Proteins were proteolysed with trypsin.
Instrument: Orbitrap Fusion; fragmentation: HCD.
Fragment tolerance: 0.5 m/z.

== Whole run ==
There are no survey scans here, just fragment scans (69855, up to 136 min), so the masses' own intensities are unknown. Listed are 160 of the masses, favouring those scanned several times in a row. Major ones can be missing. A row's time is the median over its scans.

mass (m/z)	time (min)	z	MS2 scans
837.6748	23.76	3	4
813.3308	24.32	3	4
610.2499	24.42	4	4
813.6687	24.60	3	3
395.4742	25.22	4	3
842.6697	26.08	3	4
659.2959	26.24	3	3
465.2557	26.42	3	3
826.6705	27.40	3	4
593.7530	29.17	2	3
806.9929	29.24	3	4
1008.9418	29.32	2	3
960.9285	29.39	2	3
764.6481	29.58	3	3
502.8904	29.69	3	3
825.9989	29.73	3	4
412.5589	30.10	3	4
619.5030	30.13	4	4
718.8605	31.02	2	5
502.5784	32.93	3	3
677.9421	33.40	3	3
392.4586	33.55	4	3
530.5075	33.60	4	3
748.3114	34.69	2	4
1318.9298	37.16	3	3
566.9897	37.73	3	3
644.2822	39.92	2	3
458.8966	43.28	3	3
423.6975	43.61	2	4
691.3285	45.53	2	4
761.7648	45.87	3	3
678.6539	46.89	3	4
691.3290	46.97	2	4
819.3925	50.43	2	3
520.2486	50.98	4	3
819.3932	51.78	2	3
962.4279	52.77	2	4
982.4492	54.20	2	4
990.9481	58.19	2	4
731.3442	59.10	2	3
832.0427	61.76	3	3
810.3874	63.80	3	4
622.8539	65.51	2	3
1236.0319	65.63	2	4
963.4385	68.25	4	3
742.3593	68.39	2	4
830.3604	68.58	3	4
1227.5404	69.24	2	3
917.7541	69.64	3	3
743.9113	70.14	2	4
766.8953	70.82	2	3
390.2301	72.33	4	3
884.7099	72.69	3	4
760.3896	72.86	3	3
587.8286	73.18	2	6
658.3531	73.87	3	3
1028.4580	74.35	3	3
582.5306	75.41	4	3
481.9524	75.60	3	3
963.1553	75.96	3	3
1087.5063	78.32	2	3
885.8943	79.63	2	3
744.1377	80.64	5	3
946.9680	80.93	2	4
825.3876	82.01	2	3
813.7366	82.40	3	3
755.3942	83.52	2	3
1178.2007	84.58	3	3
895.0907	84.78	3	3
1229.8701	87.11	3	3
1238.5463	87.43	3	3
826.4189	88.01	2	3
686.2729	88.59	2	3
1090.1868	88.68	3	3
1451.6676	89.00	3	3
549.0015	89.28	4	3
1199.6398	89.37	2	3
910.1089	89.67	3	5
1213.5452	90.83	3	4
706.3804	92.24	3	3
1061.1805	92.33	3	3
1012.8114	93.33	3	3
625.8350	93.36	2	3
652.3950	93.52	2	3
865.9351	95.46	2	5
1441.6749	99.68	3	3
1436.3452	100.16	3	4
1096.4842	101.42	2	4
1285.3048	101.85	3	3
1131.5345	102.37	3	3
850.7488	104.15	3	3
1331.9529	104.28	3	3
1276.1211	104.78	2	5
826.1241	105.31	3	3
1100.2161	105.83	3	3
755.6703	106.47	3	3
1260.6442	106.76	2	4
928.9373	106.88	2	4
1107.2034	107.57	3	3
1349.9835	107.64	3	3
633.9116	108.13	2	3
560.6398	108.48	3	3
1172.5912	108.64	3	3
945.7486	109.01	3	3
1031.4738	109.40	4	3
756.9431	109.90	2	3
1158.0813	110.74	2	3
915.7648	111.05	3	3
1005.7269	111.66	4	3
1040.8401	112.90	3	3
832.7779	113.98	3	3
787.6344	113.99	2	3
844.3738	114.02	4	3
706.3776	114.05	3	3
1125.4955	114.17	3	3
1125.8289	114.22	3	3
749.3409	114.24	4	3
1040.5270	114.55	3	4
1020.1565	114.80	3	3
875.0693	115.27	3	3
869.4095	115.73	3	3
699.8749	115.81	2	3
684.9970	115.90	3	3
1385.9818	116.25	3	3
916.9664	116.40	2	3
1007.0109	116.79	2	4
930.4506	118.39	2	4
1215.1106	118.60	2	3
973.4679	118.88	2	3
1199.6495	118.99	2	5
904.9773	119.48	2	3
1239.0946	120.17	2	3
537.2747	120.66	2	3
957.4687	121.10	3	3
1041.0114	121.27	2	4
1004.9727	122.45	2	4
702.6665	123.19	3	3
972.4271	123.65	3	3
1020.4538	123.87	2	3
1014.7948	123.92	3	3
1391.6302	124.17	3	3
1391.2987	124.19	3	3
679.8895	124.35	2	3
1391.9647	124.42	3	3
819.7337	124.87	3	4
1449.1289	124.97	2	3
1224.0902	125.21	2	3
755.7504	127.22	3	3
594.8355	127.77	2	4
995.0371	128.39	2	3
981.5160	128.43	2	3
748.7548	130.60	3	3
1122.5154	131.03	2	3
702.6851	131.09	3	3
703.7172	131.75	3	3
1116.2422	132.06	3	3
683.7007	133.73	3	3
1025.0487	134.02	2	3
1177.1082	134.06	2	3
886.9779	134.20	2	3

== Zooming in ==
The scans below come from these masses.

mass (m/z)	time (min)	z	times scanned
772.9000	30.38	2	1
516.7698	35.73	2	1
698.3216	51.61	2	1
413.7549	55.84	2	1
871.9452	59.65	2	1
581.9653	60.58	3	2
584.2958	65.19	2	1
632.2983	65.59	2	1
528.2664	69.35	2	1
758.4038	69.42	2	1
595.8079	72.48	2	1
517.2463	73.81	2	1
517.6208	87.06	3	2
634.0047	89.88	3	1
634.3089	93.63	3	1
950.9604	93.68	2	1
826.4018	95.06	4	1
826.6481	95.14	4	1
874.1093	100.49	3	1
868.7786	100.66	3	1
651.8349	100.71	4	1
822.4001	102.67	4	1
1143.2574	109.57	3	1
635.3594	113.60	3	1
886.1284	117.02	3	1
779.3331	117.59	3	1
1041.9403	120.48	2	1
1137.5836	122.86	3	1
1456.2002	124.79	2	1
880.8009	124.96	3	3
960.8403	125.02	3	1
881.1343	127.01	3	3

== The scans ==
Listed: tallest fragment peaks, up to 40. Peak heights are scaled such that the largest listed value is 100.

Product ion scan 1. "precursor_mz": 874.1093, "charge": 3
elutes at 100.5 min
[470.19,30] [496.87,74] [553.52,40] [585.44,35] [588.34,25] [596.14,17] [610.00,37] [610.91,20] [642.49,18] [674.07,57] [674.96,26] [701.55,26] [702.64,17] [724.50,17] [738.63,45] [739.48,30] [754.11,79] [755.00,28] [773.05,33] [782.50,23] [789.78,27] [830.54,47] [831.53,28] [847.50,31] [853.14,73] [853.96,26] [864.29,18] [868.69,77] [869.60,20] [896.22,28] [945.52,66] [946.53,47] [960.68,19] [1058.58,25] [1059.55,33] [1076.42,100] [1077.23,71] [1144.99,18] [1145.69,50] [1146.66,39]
Potential peptides:
  M(ox)ANHPRPGDIIQESLDELNVSLR 99%
Labelled peaks: b4 470.19; b9++ 496.87; b10++ 553.52; y5 588.34; b11++ 610.00; b12++ 674.07; y6 701.55; b13++ 738.63; y7 830.54; y7 M+1 831.53; b16++ 896.22; y8 945.52; y8 M+1 946.53; b17++ 960.68; y9 1058.58; y19++ 1076.42; y20++ 1144.99; y10 1145.69; y10 M+1 1146.66

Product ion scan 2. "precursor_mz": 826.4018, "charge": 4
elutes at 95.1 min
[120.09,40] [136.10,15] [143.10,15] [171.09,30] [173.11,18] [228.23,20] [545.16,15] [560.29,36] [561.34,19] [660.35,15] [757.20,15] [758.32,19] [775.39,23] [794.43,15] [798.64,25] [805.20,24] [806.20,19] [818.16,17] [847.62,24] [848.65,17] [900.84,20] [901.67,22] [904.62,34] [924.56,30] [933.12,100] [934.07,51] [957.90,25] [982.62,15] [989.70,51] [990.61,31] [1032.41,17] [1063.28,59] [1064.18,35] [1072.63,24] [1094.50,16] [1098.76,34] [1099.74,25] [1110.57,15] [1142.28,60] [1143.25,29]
Potential peptides:
  VATDASFTVQSAFLGNSVLGHLENM(ox)HPDNSK 35%
  another sequence or form 65%
Labelled peaks: imm. F 120.09; a2 143.10; b2 171.09; b6 545.16; y5 560.29; y18+++ or y11-H2O++ 660.35; b8-H2O 775.39; y15++ 847.62; y16++ 904.62; y17++ 933.12; y18++ 989.70; y19++ 1063.28; y20++ 1098.76; y21++ 1142.28

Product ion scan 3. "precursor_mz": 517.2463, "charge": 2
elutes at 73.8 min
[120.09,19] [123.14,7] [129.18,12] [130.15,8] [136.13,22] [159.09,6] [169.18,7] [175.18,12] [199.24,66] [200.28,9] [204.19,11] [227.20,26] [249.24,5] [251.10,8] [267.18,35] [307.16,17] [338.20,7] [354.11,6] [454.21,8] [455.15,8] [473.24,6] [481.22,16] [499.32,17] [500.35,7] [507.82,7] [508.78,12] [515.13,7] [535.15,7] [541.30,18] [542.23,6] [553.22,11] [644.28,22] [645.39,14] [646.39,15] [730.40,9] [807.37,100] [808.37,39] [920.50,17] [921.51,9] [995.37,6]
Potential peptides:
  LLYCSFCGK 90%
Labelled peaks: imm. F 120.09; y1-H2O 129.18; imm. Y 136.13; a2 199.24; y2 204.19; b2 227.20; y3 307.16; y4 454.21; y5 541.30; y5 M+1 542.23; y6 644.28; y7 807.37; y7 M+1 808.37; y8 920.50; y8 M+1 921.51

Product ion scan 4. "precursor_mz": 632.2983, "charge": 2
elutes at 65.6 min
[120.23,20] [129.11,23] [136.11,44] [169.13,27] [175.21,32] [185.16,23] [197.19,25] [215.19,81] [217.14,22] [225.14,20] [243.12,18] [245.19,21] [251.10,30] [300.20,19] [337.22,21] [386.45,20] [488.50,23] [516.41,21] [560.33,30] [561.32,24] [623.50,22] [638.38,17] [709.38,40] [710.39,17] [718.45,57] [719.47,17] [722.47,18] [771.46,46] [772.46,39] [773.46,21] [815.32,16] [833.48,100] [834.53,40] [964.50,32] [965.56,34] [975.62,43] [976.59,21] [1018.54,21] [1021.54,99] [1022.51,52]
Potential peptides:
  ELGMDSDEVLR 99%
Labelled peaks: y1 175.21; a2 215.19; b2-H2O 225.14; b2 243.12; b3 300.20; y4 516.41; precursor-H2O++ 623.50; y6 718.45; y6 M+1 719.47; y7 833.48; y7 M+1 834.53; y8 964.50; y9 1021.54; y9 M+1 1022.51

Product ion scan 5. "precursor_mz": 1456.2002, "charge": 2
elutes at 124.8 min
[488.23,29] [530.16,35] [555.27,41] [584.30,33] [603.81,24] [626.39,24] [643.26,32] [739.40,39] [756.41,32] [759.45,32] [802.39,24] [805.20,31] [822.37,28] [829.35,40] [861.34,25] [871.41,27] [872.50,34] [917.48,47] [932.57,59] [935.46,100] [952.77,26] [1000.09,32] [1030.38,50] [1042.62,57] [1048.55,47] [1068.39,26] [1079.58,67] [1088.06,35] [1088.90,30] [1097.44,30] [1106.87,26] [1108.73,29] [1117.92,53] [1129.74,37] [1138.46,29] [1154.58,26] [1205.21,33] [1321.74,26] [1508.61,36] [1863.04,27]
Potential peptides:
  EAGCSSETGLLPGSIFAPSGANSLLDMASK as its M+1 isotope 45%
  VNIAFNYDMPEDSDTYLHRVARAGR as its M+1 isotope 10%
  another sequence or form 45%
Labelled peaks, assuming the first: y16-H2O++ 802.39; b9 822.37; b10-H2O 917.48; b10 935.46; b11-H2O 1030.38; b11 1048.55; y11 1106.87; y15 1508.61; y19 1863.04

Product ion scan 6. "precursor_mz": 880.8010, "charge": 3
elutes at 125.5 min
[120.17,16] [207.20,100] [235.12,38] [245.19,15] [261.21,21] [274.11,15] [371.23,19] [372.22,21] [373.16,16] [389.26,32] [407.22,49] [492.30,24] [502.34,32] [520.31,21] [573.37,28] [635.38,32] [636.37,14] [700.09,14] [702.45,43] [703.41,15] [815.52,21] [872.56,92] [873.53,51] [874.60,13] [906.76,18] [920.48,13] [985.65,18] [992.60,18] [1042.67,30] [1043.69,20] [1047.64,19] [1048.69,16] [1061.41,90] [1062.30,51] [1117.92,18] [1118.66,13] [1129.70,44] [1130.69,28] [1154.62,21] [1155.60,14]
Potential peptides:
  SFGDIPLVHGMPFISGIGIEALQNK 99%
Labelled peaks: imm. F 120.17; a2 207.20; b2 235.12; y2 261.21; b3-H2O 274.11; y3-H2O 371.23; y3-NH3 372.22; y3 389.26; b4 407.22; a5 492.30; y4 502.34; b5 520.31; y5 573.37; b13++ 700.09; y6 702.45; y6 M+1 703.41; y7 815.52; y8 872.56; y8 M+1 873.53; y17++ 906.76; y9 985.65; y10 1042.67; y10 M+1 1043.69; y20++ 1061.41; y21++ or b22-H2O++ 1117.92; y11 1129.70; y11 M+1 1130.69; b11 1154.62; b11 M+1 1155.60

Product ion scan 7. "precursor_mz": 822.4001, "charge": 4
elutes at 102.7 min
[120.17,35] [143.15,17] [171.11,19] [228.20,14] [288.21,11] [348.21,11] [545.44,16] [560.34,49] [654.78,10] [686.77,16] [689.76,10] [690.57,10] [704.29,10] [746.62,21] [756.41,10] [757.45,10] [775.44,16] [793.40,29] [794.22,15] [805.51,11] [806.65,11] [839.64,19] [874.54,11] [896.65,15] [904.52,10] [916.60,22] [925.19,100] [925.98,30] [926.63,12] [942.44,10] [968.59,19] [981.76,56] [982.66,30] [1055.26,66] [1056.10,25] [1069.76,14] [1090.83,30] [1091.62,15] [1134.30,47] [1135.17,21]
Potential peptides:
  VATDASFTVQSAFLGNSVLGHLENMHPDNSK 99%
Labelled peaks: imm. F 120.17; a2 143.15; b2 171.11; y3 348.21; b6 545.44; y5 560.34; y12++ 689.76; y13++ 746.62; y21+++ 756.41; b8-H2O 775.44; b8 793.40; b8 M+1 794.22; b16++ 805.51; y15++ 839.64; b9-H2O 874.54; y16++ 896.65; y17++ 925.19; y8 942.44; y18++ 981.76; y19++ 1055.26; y20++ 1090.83; y21++ 1134.30

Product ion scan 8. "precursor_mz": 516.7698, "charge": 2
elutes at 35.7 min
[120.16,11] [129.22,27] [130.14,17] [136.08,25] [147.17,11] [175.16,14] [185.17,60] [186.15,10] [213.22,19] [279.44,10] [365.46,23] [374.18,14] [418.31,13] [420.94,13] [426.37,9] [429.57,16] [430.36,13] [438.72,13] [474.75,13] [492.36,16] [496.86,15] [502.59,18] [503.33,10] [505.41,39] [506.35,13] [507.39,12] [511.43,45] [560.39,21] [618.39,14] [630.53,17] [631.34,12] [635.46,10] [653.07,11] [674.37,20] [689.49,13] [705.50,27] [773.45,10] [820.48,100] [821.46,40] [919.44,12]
Potential peptides:
  LVDSLSGGER 99%
Labelled peaks: y1 175.16; a2 185.17; b2 213.22; y4 418.31; y5 505.41; y5 M+1 506.35; y6 618.39; y7 705.50; y8 820.48; y8 M+1 821.46; y9 919.44

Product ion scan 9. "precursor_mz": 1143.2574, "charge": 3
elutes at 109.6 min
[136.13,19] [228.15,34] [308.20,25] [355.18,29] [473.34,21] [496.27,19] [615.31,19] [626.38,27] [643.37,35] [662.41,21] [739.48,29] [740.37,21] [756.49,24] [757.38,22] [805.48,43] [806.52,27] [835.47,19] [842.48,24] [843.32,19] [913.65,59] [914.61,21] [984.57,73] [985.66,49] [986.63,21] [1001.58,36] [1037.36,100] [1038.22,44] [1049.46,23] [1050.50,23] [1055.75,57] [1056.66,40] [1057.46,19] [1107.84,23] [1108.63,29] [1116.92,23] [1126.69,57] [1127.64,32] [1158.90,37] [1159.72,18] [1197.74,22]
Potential peptides:
  QKAEWQTEPQEPPIPESLAAAAAAAQQLQVAR 90%
Labelled peaks: y2-H2O 228.15; y4 473.34; a5 615.31; b5-NH3 626.38; b5 643.37; y7 842.48; y8 913.65; y8 M+1 914.61; y9 984.57; y9 M+1 985.66; b8 1001.58; y21++ 1037.36; y10 1055.75; y10 M+1 1056.66; y11-H2O 1108.63; y11 1126.69; y11 M+1 1127.64; y12 1197.74

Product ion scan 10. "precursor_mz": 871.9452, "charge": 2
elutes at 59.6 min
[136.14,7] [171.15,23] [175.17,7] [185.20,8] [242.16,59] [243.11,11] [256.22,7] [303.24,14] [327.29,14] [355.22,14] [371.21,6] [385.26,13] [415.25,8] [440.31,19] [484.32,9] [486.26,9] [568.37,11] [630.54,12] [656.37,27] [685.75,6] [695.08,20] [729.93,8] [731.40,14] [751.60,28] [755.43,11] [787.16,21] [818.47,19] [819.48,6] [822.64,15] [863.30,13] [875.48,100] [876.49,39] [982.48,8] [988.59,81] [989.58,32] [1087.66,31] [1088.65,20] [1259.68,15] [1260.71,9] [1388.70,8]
Potential peptides:
  VAALEGDVLGSYQHGAR 99%
Labelled peaks: imm. Y 136.14; b2 171.15; y1 175.17; b3 242.16; y3 303.24; a4 327.29; b4 355.22; y4 440.31; b5 484.32; y5 568.37; y12++ 630.54; b7 656.37; y13-H2O++ 685.75; y13++ 695.08; y6 731.40; y14++ 751.60; b8 755.43; y15++ 787.16; y7 818.47; y7 M+1 819.48; y16++ 822.64; precursor-H2O++ 863.30; y8 875.48; y8 M+1 876.49; y9 988.59; y9 M+1 989.58; y10 1087.66; y10 M+1 1088.65; y12 1259.68; y12 M+1 1260.71; y13 1388.70

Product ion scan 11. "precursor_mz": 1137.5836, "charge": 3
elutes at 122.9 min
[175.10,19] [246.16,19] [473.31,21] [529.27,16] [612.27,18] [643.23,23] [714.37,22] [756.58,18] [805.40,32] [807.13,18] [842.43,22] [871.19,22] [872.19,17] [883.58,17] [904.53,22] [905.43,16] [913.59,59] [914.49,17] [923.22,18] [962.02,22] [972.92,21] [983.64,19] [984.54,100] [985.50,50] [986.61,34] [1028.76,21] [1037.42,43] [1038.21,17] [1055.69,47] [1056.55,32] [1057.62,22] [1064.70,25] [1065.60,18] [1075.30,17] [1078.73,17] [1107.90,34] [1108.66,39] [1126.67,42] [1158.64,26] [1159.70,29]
Against scan 9, the neutral mass is about 17.02 Da lighter. Recurring here: scan 9's y4, y7, y8, y9, y10, y11 and y21++.
Potential peptides:
  (pyro)-QKAEWQTEPQEPPIPESLAAAAAAAQQLQVAR 90%
Labelled peaks: y1 175.10; y2 246.16; y4 473.31; y6 714.37; y7 842.43; y18++ 883.58; y8 913.59; y8 M+1 914.49; y9 984.54; y9 M+1 985.50; y21++ 1037.42; y10 1055.69; y10 M+1 1056.55; b20++ 1107.90; y11-H2O 1108.66; y11 1126.67

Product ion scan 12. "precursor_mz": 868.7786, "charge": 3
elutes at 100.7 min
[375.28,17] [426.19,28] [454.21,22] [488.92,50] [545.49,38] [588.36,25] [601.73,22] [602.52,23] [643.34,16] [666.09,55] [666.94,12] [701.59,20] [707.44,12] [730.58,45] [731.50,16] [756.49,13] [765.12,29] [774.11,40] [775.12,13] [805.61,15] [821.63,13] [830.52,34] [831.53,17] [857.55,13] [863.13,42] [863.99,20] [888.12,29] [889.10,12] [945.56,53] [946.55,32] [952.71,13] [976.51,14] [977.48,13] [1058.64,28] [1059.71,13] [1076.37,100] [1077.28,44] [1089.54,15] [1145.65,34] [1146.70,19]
Against scan 1, this peptide measures about 15.99 Da lighter. The peaks in common include that scan's y5, y6, y7, y8, y9, y10 and y19++. Moved by the same mass, divided by the ion's charge: scan 1's b4 to 454.21, b9++ to 488.92, b10++ to 545.49, b11++ to 601.73, b12++ to 666.09.
Potential peptides:
  MANHPRPGDIIQESLDELNVSLR 99%
Labelled peaks: y3 375.28; a4 426.19; b4 454.21; b9++ 488.92; b10++ 545.49; y5 588.36; b11++ 601.73; b12++ 666.09; y6 701.59; b6 707.44; b13++ 730.58; b14-H2O++ 765.12; b14++ 774.11; b15-H2O++ 821.63; y7 830.52; y7 M+1 831.53; precursor-H2O+++ 863.13; b16++ 888.12; y8 945.56; y8 M+1 946.55; b17++ 952.71; b9 976.51; y9 1058.64; y9 M+1 1059.71; y19++ 1076.37; b10 1089.54; y10 1145.65; y10 M+1 1146.70

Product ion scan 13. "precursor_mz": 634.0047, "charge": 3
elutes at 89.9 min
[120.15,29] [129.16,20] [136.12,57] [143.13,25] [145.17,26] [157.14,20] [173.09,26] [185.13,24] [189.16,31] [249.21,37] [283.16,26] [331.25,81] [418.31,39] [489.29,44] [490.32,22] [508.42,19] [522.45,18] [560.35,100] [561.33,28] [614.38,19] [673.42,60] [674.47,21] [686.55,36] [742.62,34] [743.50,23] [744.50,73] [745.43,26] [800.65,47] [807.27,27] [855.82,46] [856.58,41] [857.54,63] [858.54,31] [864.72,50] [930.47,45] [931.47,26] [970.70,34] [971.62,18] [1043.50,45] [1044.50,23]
Potential peptides:
  ATQMFDHVILAIAASPSK 99%
Labelled peaks: imm. F 120.15; y1-H2O 129.16; a2 145.17; b2 173.09; b3-H2O 283.16; y3 331.25; y4 418.31; y5 489.29; b9++ 522.45; y6 560.35; b11++ 614.38; y7 673.42; y7 M+1 674.47; y8 744.50; y8 M+1 745.43; y15++ 800.65; y9 857.54; y9 M+1 858.54; y16++ 864.72; b8 930.47; b8 M+1 931.47; y10 970.70; y10 M+1 971.62; b9 1043.50; b9 M+1 1044.50

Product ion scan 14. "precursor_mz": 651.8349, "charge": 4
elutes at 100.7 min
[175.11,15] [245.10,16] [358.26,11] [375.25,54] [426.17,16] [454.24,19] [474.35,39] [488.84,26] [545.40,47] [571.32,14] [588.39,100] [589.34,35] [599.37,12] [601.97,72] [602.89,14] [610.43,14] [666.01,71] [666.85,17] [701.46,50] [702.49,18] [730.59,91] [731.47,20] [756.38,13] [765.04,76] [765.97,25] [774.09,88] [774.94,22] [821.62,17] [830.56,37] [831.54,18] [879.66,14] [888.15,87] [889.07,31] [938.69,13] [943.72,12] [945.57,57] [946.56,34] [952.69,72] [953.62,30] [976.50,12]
The same neutral mass as scan 12, at another charge and at about the same time. Recurring here: that scan's b13++, b14++, b16++, b17++, y3, y5, y6 and y8.
Potential peptides:
  MANHPRPGDIIQESLDELNVSLR 99%
Labelled peaks: y1 175.11; y3-NH3 358.26; y3 375.25; b4 454.24; y4 474.35; b9++ 488.84; b10++ 545.40; y5-NH3 571.32; y5 588.39; y5 M+1 589.34; b11++ 601.97; b12++ 666.01; y6 701.46; y6 M+1 702.49; b13++ 730.59; b14-H2O++ 765.04; b14++ 774.09; b15-H2O++ 821.62; y7 or b15++ 830.56; b16++ 888.15; b17-H2O++ 943.72; y8 945.57; y8 M+1 946.56; b17++ 952.69; b9 976.50

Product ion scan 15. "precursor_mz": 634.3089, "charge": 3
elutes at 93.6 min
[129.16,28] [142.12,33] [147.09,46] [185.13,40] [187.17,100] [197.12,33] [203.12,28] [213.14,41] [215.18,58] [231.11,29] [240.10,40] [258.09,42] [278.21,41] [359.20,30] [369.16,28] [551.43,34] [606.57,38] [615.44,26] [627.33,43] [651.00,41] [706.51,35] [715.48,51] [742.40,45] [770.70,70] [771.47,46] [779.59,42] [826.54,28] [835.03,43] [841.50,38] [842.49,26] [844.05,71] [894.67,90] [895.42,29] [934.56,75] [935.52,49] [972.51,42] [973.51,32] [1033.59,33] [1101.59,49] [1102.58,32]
Potential peptides:
  ITEQEAQEMVDHLVMK 99%
Labelled peaks: y1-H2O 129.16; y1 147.09; a2 187.17; b2-H2O 197.12; b2 215.18; y2 278.21; y3-H2O 359.20; y9++ 551.43; y10++ 615.44; y5 627.33; y11++ 651.00; b12++ 706.51; y12++ 715.48; y6 742.40; y13++ 779.59; y7 841.50; y7 M+1 842.49; y14++ 844.05; y15++ 894.67; y8 972.51; y8 M+1 973.51; y9 1101.59; y9 M+1 1102.58

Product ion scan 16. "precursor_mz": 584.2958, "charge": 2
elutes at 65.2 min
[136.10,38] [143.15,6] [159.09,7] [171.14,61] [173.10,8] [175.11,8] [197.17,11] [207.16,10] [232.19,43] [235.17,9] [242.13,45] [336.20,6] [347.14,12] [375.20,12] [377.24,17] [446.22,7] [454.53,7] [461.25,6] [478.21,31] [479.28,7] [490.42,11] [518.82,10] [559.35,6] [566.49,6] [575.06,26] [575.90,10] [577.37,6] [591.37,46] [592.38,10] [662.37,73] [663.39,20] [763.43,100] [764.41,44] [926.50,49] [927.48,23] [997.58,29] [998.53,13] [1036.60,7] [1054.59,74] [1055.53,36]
Potential peptides:
  IGAYTALMDGR 99%
Labelled peaks: imm. Y 136.10; a2 143.15; b2 171.14; y1 175.11; y2 232.19; b3 242.13; y3 347.14; a4 377.24; y4-NH3 461.25; y4 478.21; y4 M+1 479.28; y9-H2O++ 490.42; y10-H2O++ 518.82; b6-H2O 559.35; b6 577.37; y5 591.37; y5 M+1 592.38; y6 662.37; y6 M+1 663.39; y7 763.43; y7 M+1 764.41; y8 926.50; y8 M+1 927.48; y9 997.58; y9 M+1 998.53; y10-H2O 1036.60; y10 1054.59; y10 M+1 1055.53

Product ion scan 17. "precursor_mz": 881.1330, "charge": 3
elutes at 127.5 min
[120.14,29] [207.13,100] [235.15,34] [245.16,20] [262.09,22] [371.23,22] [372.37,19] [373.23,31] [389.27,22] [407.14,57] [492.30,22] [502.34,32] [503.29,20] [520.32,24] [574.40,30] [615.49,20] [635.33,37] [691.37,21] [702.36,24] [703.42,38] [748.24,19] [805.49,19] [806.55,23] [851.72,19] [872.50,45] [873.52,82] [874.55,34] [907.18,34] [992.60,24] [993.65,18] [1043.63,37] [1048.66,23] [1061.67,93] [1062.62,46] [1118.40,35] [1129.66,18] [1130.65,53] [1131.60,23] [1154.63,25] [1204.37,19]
Compared with scan 6, this peptide measures about 1.00 Da heavier. Shared peaks include scan 6's b2, b4, b5, b11, y17++ and y20++.
Potential peptides:
  SFGDIPLVHGMPFISGIGIEALQN(deam)K 90%
Labelled peaks: imm. F 120.14; a2 207.13; b2 235.15; y2-NH3 245.16; y2 262.09; y3-NH3 373.23; b4-H2O 389.27; b4 407.14; a5 492.30; b5-H2O 502.34; y4 503.29; b5 520.32; y5 574.40; a7 or y20-H2O+++ 702.36; y6 703.42; y8 873.52; y8 M+1 874.55; y17++ 907.18; y10 1043.63; y20++ 1061.67; y21++ 1118.40; y11 1130.65; y11 M+1 1131.60; b11 1154.63; y23++ 1204.37

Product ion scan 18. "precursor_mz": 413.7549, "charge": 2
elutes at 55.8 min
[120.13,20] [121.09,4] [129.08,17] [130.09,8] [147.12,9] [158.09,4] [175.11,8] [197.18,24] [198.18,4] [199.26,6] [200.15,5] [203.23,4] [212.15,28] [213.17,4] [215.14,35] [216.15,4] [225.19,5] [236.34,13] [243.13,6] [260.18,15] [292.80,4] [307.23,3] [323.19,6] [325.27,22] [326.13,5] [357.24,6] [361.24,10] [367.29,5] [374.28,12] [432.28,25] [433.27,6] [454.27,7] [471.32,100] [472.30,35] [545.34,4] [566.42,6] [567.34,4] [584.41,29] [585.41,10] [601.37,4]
Potential peptides:
  EILPNLK 99%
Labelled peaks: y1-H2O 129.08; y1 147.12; a2 215.14; b2-H2O 225.19; y4++ 236.34; b2 243.13; y2 260.18; y5++ 292.80; y3-NH3 357.24; y3 374.28; y4-NH3 454.27; y4 471.32; y4 M+1 472.30; y5-H2O 566.42; y5 584.41; y5 M+1 585.41

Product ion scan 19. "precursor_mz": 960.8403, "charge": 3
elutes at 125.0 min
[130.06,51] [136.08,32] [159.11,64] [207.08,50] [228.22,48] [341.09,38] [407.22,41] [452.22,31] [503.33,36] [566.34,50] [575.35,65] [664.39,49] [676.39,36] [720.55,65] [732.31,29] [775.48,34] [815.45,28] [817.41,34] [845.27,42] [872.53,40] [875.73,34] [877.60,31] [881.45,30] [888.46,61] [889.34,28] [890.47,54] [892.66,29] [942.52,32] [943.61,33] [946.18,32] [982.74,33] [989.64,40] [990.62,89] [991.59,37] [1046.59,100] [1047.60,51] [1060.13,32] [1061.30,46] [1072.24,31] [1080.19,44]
Potential peptides:
  LNVPENPIIPYIEGDGIGVDVTPAM(ox)LK 40%
  another sequence or form 60%
Labelled peaks: imm. Y 136.08; b2 228.22; y3 407.22; y5 575.35; y6 676.39; y7 775.48; y16++ 815.45; b8 877.60; y8 890.47; y18++ 946.18; y9 989.64; b9 990.62; b9 M+1 991.59; y10 1046.59; y10 M+1 1047.60

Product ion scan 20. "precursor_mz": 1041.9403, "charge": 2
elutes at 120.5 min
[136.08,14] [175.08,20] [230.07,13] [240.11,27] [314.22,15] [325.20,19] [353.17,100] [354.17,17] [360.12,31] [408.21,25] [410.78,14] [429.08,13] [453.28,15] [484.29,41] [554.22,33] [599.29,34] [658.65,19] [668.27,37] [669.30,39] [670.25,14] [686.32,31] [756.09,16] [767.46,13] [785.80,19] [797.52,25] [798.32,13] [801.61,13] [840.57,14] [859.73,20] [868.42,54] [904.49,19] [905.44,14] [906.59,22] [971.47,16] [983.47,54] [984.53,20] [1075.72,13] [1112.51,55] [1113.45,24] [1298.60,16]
Potential peptides:
  (pyro)-QQLMDSVWEDAQDTYDR 99%
Labelled peaks: imm. Y 136.08; y1 175.08; b2 240.11; a3 325.20; b3 353.17; b3 M+1 354.17; y3 453.28; b4 484.29; y4 554.22; b5 599.29; b6-H2O 668.27; y5 669.30; y5 M+1 670.25; b6 686.32; b7-H2O 767.46; y6 797.52; y6 M+1 798.32; y7 868.42; b8 971.47; y8 983.47; y8 M+1 984.53; y9 1112.51; y9 M+1 1113.45; y10 1298.60

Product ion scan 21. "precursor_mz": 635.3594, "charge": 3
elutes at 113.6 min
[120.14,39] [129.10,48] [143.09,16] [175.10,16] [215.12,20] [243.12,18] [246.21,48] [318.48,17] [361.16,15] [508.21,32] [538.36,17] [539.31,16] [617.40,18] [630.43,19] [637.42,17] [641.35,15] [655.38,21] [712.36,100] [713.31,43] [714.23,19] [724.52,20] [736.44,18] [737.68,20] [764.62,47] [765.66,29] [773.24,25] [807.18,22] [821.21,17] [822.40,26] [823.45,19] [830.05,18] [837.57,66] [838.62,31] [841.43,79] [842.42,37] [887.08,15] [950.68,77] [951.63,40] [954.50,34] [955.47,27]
Potential peptides:
  AGGITKPVLLLEGFFDAR 99%
Labelled peaks: imm. F 120.14; b2 129.10; y1 175.10; y2 246.21; y3 361.16; y4 508.21; y5-H2O 637.42; y5 655.38; y6 712.36; y6 M+1 713.31; b8 724.52; b16-H2O++ 821.21; b16++ 830.05; b9 837.57; b9 M+1 838.62; y7 841.43; y7 M+1 842.42; b10 950.68; b10 M+1 951.63; y8 954.50; y8 M+1 955.47

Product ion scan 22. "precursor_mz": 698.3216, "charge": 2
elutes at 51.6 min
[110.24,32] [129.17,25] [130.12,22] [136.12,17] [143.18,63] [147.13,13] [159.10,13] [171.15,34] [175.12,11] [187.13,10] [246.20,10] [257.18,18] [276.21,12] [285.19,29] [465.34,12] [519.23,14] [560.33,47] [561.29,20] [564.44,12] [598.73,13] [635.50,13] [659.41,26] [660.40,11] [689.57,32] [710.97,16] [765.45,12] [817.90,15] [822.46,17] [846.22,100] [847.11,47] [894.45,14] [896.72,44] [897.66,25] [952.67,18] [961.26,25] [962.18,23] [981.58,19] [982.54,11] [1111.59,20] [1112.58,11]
Potential peptides:
  HFEQFIESGCAK 90%
Labelled peaks: y1-H2O 129.17; y1 147.13; a2 257.18; b2 285.19; y5 465.34; precursor-H2O++ 689.57; y10 1111.59; y10 M+1 1112.58

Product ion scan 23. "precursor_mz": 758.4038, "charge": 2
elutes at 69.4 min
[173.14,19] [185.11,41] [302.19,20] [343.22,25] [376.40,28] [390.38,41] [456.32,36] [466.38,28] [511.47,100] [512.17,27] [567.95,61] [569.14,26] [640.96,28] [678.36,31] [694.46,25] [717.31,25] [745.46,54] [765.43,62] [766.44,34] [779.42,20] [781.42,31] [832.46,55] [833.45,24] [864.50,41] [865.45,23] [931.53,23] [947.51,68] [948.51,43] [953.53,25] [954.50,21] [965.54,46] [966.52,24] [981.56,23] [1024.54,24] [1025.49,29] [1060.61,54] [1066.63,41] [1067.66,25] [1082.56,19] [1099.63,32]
Potential peptides:
  IAISAIDSPGSSELR 90%
Labelled peaks: b2 185.11; b5 456.32; y7 745.46; y8 832.46; y8 M+1 833.45; y9 947.51; y9 M+1 948.51; y10 1060.61; b12 1099.63

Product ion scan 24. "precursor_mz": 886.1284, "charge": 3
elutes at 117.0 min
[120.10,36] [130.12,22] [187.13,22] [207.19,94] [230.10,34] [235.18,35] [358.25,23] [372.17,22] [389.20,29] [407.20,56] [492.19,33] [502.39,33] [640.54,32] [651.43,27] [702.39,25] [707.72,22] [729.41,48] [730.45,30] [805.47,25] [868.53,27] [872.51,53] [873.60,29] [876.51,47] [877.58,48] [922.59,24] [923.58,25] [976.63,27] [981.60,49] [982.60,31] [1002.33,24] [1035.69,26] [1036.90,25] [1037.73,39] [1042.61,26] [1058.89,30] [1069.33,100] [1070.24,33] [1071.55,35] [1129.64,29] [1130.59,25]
Compared with scan 6, this peptide measures about 15.98 Da heavier. Recurring here: that scan's b2, b4, y3, y4, y6, y8, y10 and y11. Moved by the same mass, divided by the ion's charge: that scan's y20++ to 1069.33.
Potential peptides:
  SFGDIPLVHGM(ox)PFISGIGIEALQNK 60%
  SFGDIPLVH(ox)GMPFISGIGIEALQNK 5%
  another sequence or form 35%
Labelled peaks, assuming the first: imm. F 120.10; y1-NH3 130.12; a2 207.19; b2 235.18; y3-NH3 372.17; y3 389.20; b4 407.20; y4 502.39; y6 702.39; y8 872.51; y8 M+1 873.60; y10 1042.61; y20++ 1069.33; y11 1129.64; y11 M+1 1130.59

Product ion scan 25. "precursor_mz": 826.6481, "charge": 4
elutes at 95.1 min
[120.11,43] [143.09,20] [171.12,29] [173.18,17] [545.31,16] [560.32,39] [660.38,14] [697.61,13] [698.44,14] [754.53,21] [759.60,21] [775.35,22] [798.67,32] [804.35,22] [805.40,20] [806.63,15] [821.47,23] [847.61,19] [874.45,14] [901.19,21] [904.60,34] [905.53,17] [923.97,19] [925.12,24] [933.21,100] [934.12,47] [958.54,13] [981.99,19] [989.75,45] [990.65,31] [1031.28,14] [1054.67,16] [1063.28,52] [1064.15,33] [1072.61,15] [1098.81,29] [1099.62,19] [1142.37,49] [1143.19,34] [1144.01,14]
Potential peptides:
  VATDASFTVQSAFLGNSVLGHLEN(deam)M(ox)HPDNSK 35%
  VATDASFTVQSAFLGNSVLGHLENM(ox)HPDNSK as its M+1 isotope 35%
  VATDASFTVQSAFLGN(deam)SVLGHLENM(ox)HPDNSK 10%
  VATDASFTVQSAFLGNSVLGHLENMH(ox)PDNSK as its M+1 isotope 5%
  another sequence or form 15%
Labelled peaks, assuming the first: imm. F 120.11; a2 143.09; b2 171.12; b6 545.31; y5 560.32; y18+++ 660.38; y12++ 698.44; b8-H2O 775.35; y14++ 804.35; b9-H2O 874.45; y16++ 904.60; y17++ 933.21; y18++ 989.75; y19-H2O++ 1054.67; y21++ 1142.37

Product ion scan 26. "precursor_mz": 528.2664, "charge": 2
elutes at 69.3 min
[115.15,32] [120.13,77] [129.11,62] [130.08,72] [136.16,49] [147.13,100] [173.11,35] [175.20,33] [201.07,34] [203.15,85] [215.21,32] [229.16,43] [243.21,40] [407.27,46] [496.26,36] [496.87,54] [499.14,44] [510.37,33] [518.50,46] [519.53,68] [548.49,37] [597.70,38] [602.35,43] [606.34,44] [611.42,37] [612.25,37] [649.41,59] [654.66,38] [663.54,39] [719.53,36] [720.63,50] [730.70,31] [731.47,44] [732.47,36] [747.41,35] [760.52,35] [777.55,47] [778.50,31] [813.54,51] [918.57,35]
Potential peptides:
  MM(ox)QIEFIK 70%
  M(ox)MQIEFIK 30%
Labelled peaks, assuming the first: imm. F 120.13; y1-H2O 129.11; y1 147.13; y3 407.27; precursor-H2O++ 519.53; y5 649.41; y6 777.55

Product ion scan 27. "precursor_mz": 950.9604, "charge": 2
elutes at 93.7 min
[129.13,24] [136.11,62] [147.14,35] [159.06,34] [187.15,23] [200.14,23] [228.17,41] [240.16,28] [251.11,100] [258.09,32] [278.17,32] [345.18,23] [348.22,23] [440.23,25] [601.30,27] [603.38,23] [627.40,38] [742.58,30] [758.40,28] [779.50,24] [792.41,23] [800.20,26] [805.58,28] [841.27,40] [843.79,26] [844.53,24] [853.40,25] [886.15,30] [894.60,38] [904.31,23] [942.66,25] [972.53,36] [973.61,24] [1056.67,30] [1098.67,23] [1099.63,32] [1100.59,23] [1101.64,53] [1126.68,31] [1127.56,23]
The same neutral mass as scan 15, in a different charge state and at about the same time. Recurring here: that scan's y2, y5, y6, y8, y9, y13++, y14++ and y15++.
Potential peptides:
  ITEQEAQEMVDHLVMK 99%
Labelled peaks: y1-H2O 129.13; y1 147.14; a2 187.15; y2 278.17; b5 601.30; y5 627.40; y6 742.58; y13++ 779.50; y14++ 843.79; y15++ 894.60; y8 972.53; y8 M+1 973.61; y9 1101.64

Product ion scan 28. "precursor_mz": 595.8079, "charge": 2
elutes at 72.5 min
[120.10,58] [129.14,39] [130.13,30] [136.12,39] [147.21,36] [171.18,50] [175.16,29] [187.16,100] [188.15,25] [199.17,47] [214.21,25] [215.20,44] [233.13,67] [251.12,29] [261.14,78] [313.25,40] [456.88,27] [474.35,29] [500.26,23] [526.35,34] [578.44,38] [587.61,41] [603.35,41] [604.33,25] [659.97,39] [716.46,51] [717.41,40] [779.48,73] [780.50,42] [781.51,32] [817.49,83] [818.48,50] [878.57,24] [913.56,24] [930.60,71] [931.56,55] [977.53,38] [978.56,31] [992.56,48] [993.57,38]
Potential peptides:
  MELTLEEAVR 99%
Labelled peaks: y1 175.16; a2 233.13; b2 261.14; y8-H2O++ 456.88; y4 474.35; y5 603.35; y6 716.46; y7 817.49; y7 M+1 818.48; y8-NH3 913.56; y8 930.60

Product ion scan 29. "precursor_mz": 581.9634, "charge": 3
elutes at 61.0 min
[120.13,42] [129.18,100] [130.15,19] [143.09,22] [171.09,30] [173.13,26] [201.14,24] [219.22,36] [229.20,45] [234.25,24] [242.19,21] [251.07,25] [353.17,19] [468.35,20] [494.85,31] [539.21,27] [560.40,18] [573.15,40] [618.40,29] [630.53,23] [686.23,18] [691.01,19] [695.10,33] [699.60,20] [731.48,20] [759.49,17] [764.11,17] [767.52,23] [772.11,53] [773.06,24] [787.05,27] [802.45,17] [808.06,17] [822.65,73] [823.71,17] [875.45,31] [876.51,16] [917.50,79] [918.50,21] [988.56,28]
Potential peptides: no reliable match

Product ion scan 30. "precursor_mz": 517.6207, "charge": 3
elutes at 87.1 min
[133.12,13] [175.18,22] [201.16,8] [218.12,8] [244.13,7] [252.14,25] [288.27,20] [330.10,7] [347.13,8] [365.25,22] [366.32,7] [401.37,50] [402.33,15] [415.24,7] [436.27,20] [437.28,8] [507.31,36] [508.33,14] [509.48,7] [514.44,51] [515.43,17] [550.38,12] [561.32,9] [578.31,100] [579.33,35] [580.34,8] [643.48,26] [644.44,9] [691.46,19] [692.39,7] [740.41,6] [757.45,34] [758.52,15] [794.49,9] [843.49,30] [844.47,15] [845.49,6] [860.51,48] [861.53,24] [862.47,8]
Potential peptides:
  NHLAAAICNELLLR 90%
Labelled peaks: y1 175.18; y3++ 201.16; b2 252.14; y2 288.27; b3 365.25; b3 M+1 366.32; y3 401.37; y3 M+1 402.33; b4 436.27; b4 M+1 437.28; b5 507.31; b5 M+1 508.33; y4 514.44; y4 M+1 515.43; a6 550.38; b6-NH3 561.32; b6 578.31; b6 M+1 579.33; y5 643.48; y5 M+1 644.44; b7 691.46; b7 M+1 692.39; y6-NH3 740.41; y6 757.45; y6 M+1 758.52; b8 794.49; y7-NH3 843.49; y7-NH3 M+1 844.47; y7 860.51; y7 M+1 861.53

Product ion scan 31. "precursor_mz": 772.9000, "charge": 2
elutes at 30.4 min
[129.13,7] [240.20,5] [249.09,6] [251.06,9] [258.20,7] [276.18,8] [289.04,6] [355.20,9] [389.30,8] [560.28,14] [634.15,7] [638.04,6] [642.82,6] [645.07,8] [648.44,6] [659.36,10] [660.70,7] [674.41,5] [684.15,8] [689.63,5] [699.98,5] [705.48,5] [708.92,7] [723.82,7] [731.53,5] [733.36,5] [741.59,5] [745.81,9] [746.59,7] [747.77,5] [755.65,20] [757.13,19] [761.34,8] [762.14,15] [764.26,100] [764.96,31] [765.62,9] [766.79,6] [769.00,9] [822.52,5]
Potential peptides:
  QQDANKETQLLEK 99%
Labelled peaks: y1-H2O 129.13; b2-NH3 240.20; y2-H2O 258.20; y2 276.18; b3-NH3 355.20; y3 389.30; y11++ 645.07; y12++ 708.92; y6 731.53; precursor-H2O++ 764.26

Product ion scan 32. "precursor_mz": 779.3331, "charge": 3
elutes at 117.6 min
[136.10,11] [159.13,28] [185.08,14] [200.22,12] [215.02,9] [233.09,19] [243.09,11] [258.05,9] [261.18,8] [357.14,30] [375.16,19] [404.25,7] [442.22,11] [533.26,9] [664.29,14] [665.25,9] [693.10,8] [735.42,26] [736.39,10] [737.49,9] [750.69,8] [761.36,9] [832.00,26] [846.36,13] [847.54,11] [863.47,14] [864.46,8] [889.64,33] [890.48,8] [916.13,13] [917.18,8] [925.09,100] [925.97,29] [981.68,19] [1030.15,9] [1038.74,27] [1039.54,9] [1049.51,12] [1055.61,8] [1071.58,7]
Potential peptides:
  EMNIADYDAELWQAMEQEK with a sodium ion in place of a proton (+21.982 Da) (unlocalised) 90%
Labelled peaks: imm. Y 136.10; imm. W 159.13; a2 233.09; b2-H2O 243.09; b2 261.18; b3-H2O 357.14; b3 375.16; y3 404.25; y4 533.26; y5 664.29; y11++ 693.10; y6 735.42; y6 M+1 736.39; y12++ 750.69; y13++ 832.00; y7-NH3 846.36; y7 863.47; y7 M+1 864.46; y14++ 889.64; y15-H2O++ 916.13; y15++ 925.09; y16++ 981.68; y17++ 1038.74; y8 1049.51

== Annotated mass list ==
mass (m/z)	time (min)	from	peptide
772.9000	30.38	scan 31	QQDANKETQLLEK
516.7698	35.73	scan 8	LVDSLSGGER
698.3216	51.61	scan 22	HFEQFIESGCAK
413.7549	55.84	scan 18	EILPNLK
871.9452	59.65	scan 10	VAALEGDVLGSYQHGAR
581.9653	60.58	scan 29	unknown
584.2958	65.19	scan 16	IGAYTALMDGR
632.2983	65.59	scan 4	ELGMDSDEVLR
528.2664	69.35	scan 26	MM(ox)QIEFIK (site uncertain)
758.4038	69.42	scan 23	IAISAIDSPGSSELR
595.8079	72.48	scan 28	MELTLEEAVR
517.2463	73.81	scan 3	LLYCSFCGK
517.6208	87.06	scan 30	NHLAAAICNELLLR
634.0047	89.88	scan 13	ATQMFDHVILAIAASPSK
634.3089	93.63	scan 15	ITEQEAQEMVDHLVMK
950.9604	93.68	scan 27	ITEQEAQEMVDHLVMK
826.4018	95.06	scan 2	VATDASFTVQSAFLGNSVLGHLENM(ox)HPDNSK (only a guess)
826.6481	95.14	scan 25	VATDASFTVQSAFLGNSVLGHLEN(deam)M(ox)HPDNSK (modification uncertain)
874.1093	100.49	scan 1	M(ox)ANHPRPGDIIQESLDELNVSLR
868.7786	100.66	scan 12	MANHPRPGDIIQESLDELNVSLR
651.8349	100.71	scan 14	MANHPRPGDIIQESLDELNVSLR
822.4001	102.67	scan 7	VATDASFTVQSAFLGNSVLGHLENMHPDNSK
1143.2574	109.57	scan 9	QKAEWQTEPQEPPIPESLAAAAAAAQQLQVAR
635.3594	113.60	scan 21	AGGITKPVLLLEGFFDAR
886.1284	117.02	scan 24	SFGDIPLVHGM(ox)PFISGIGIEALQNK (uncertain)
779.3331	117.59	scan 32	EMNIADYDAELWQAMEQEK plus a sodium ion in place of a proton (+21.982 Da), site not determined
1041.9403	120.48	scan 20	(pyro)-QQLMDSVWEDAQDTYDR
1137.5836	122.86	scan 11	(pyro)-QKAEWQTEPQEPPIPESLAAAAAAAQQLQVAR
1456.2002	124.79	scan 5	EAGCSSETGLLPGSIFAPSGANSLLDMASK as its M+1 isotope (only a guess)
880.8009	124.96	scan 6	SFGDIPLVHGMPFISGIGIEALQNK
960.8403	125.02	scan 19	LNVPENPIIPYIEGDGIGVDVTPAM(ox)LK (only a guess)
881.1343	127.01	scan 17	SFGDIPLVHGMPFISGIGIEALQN(deam)K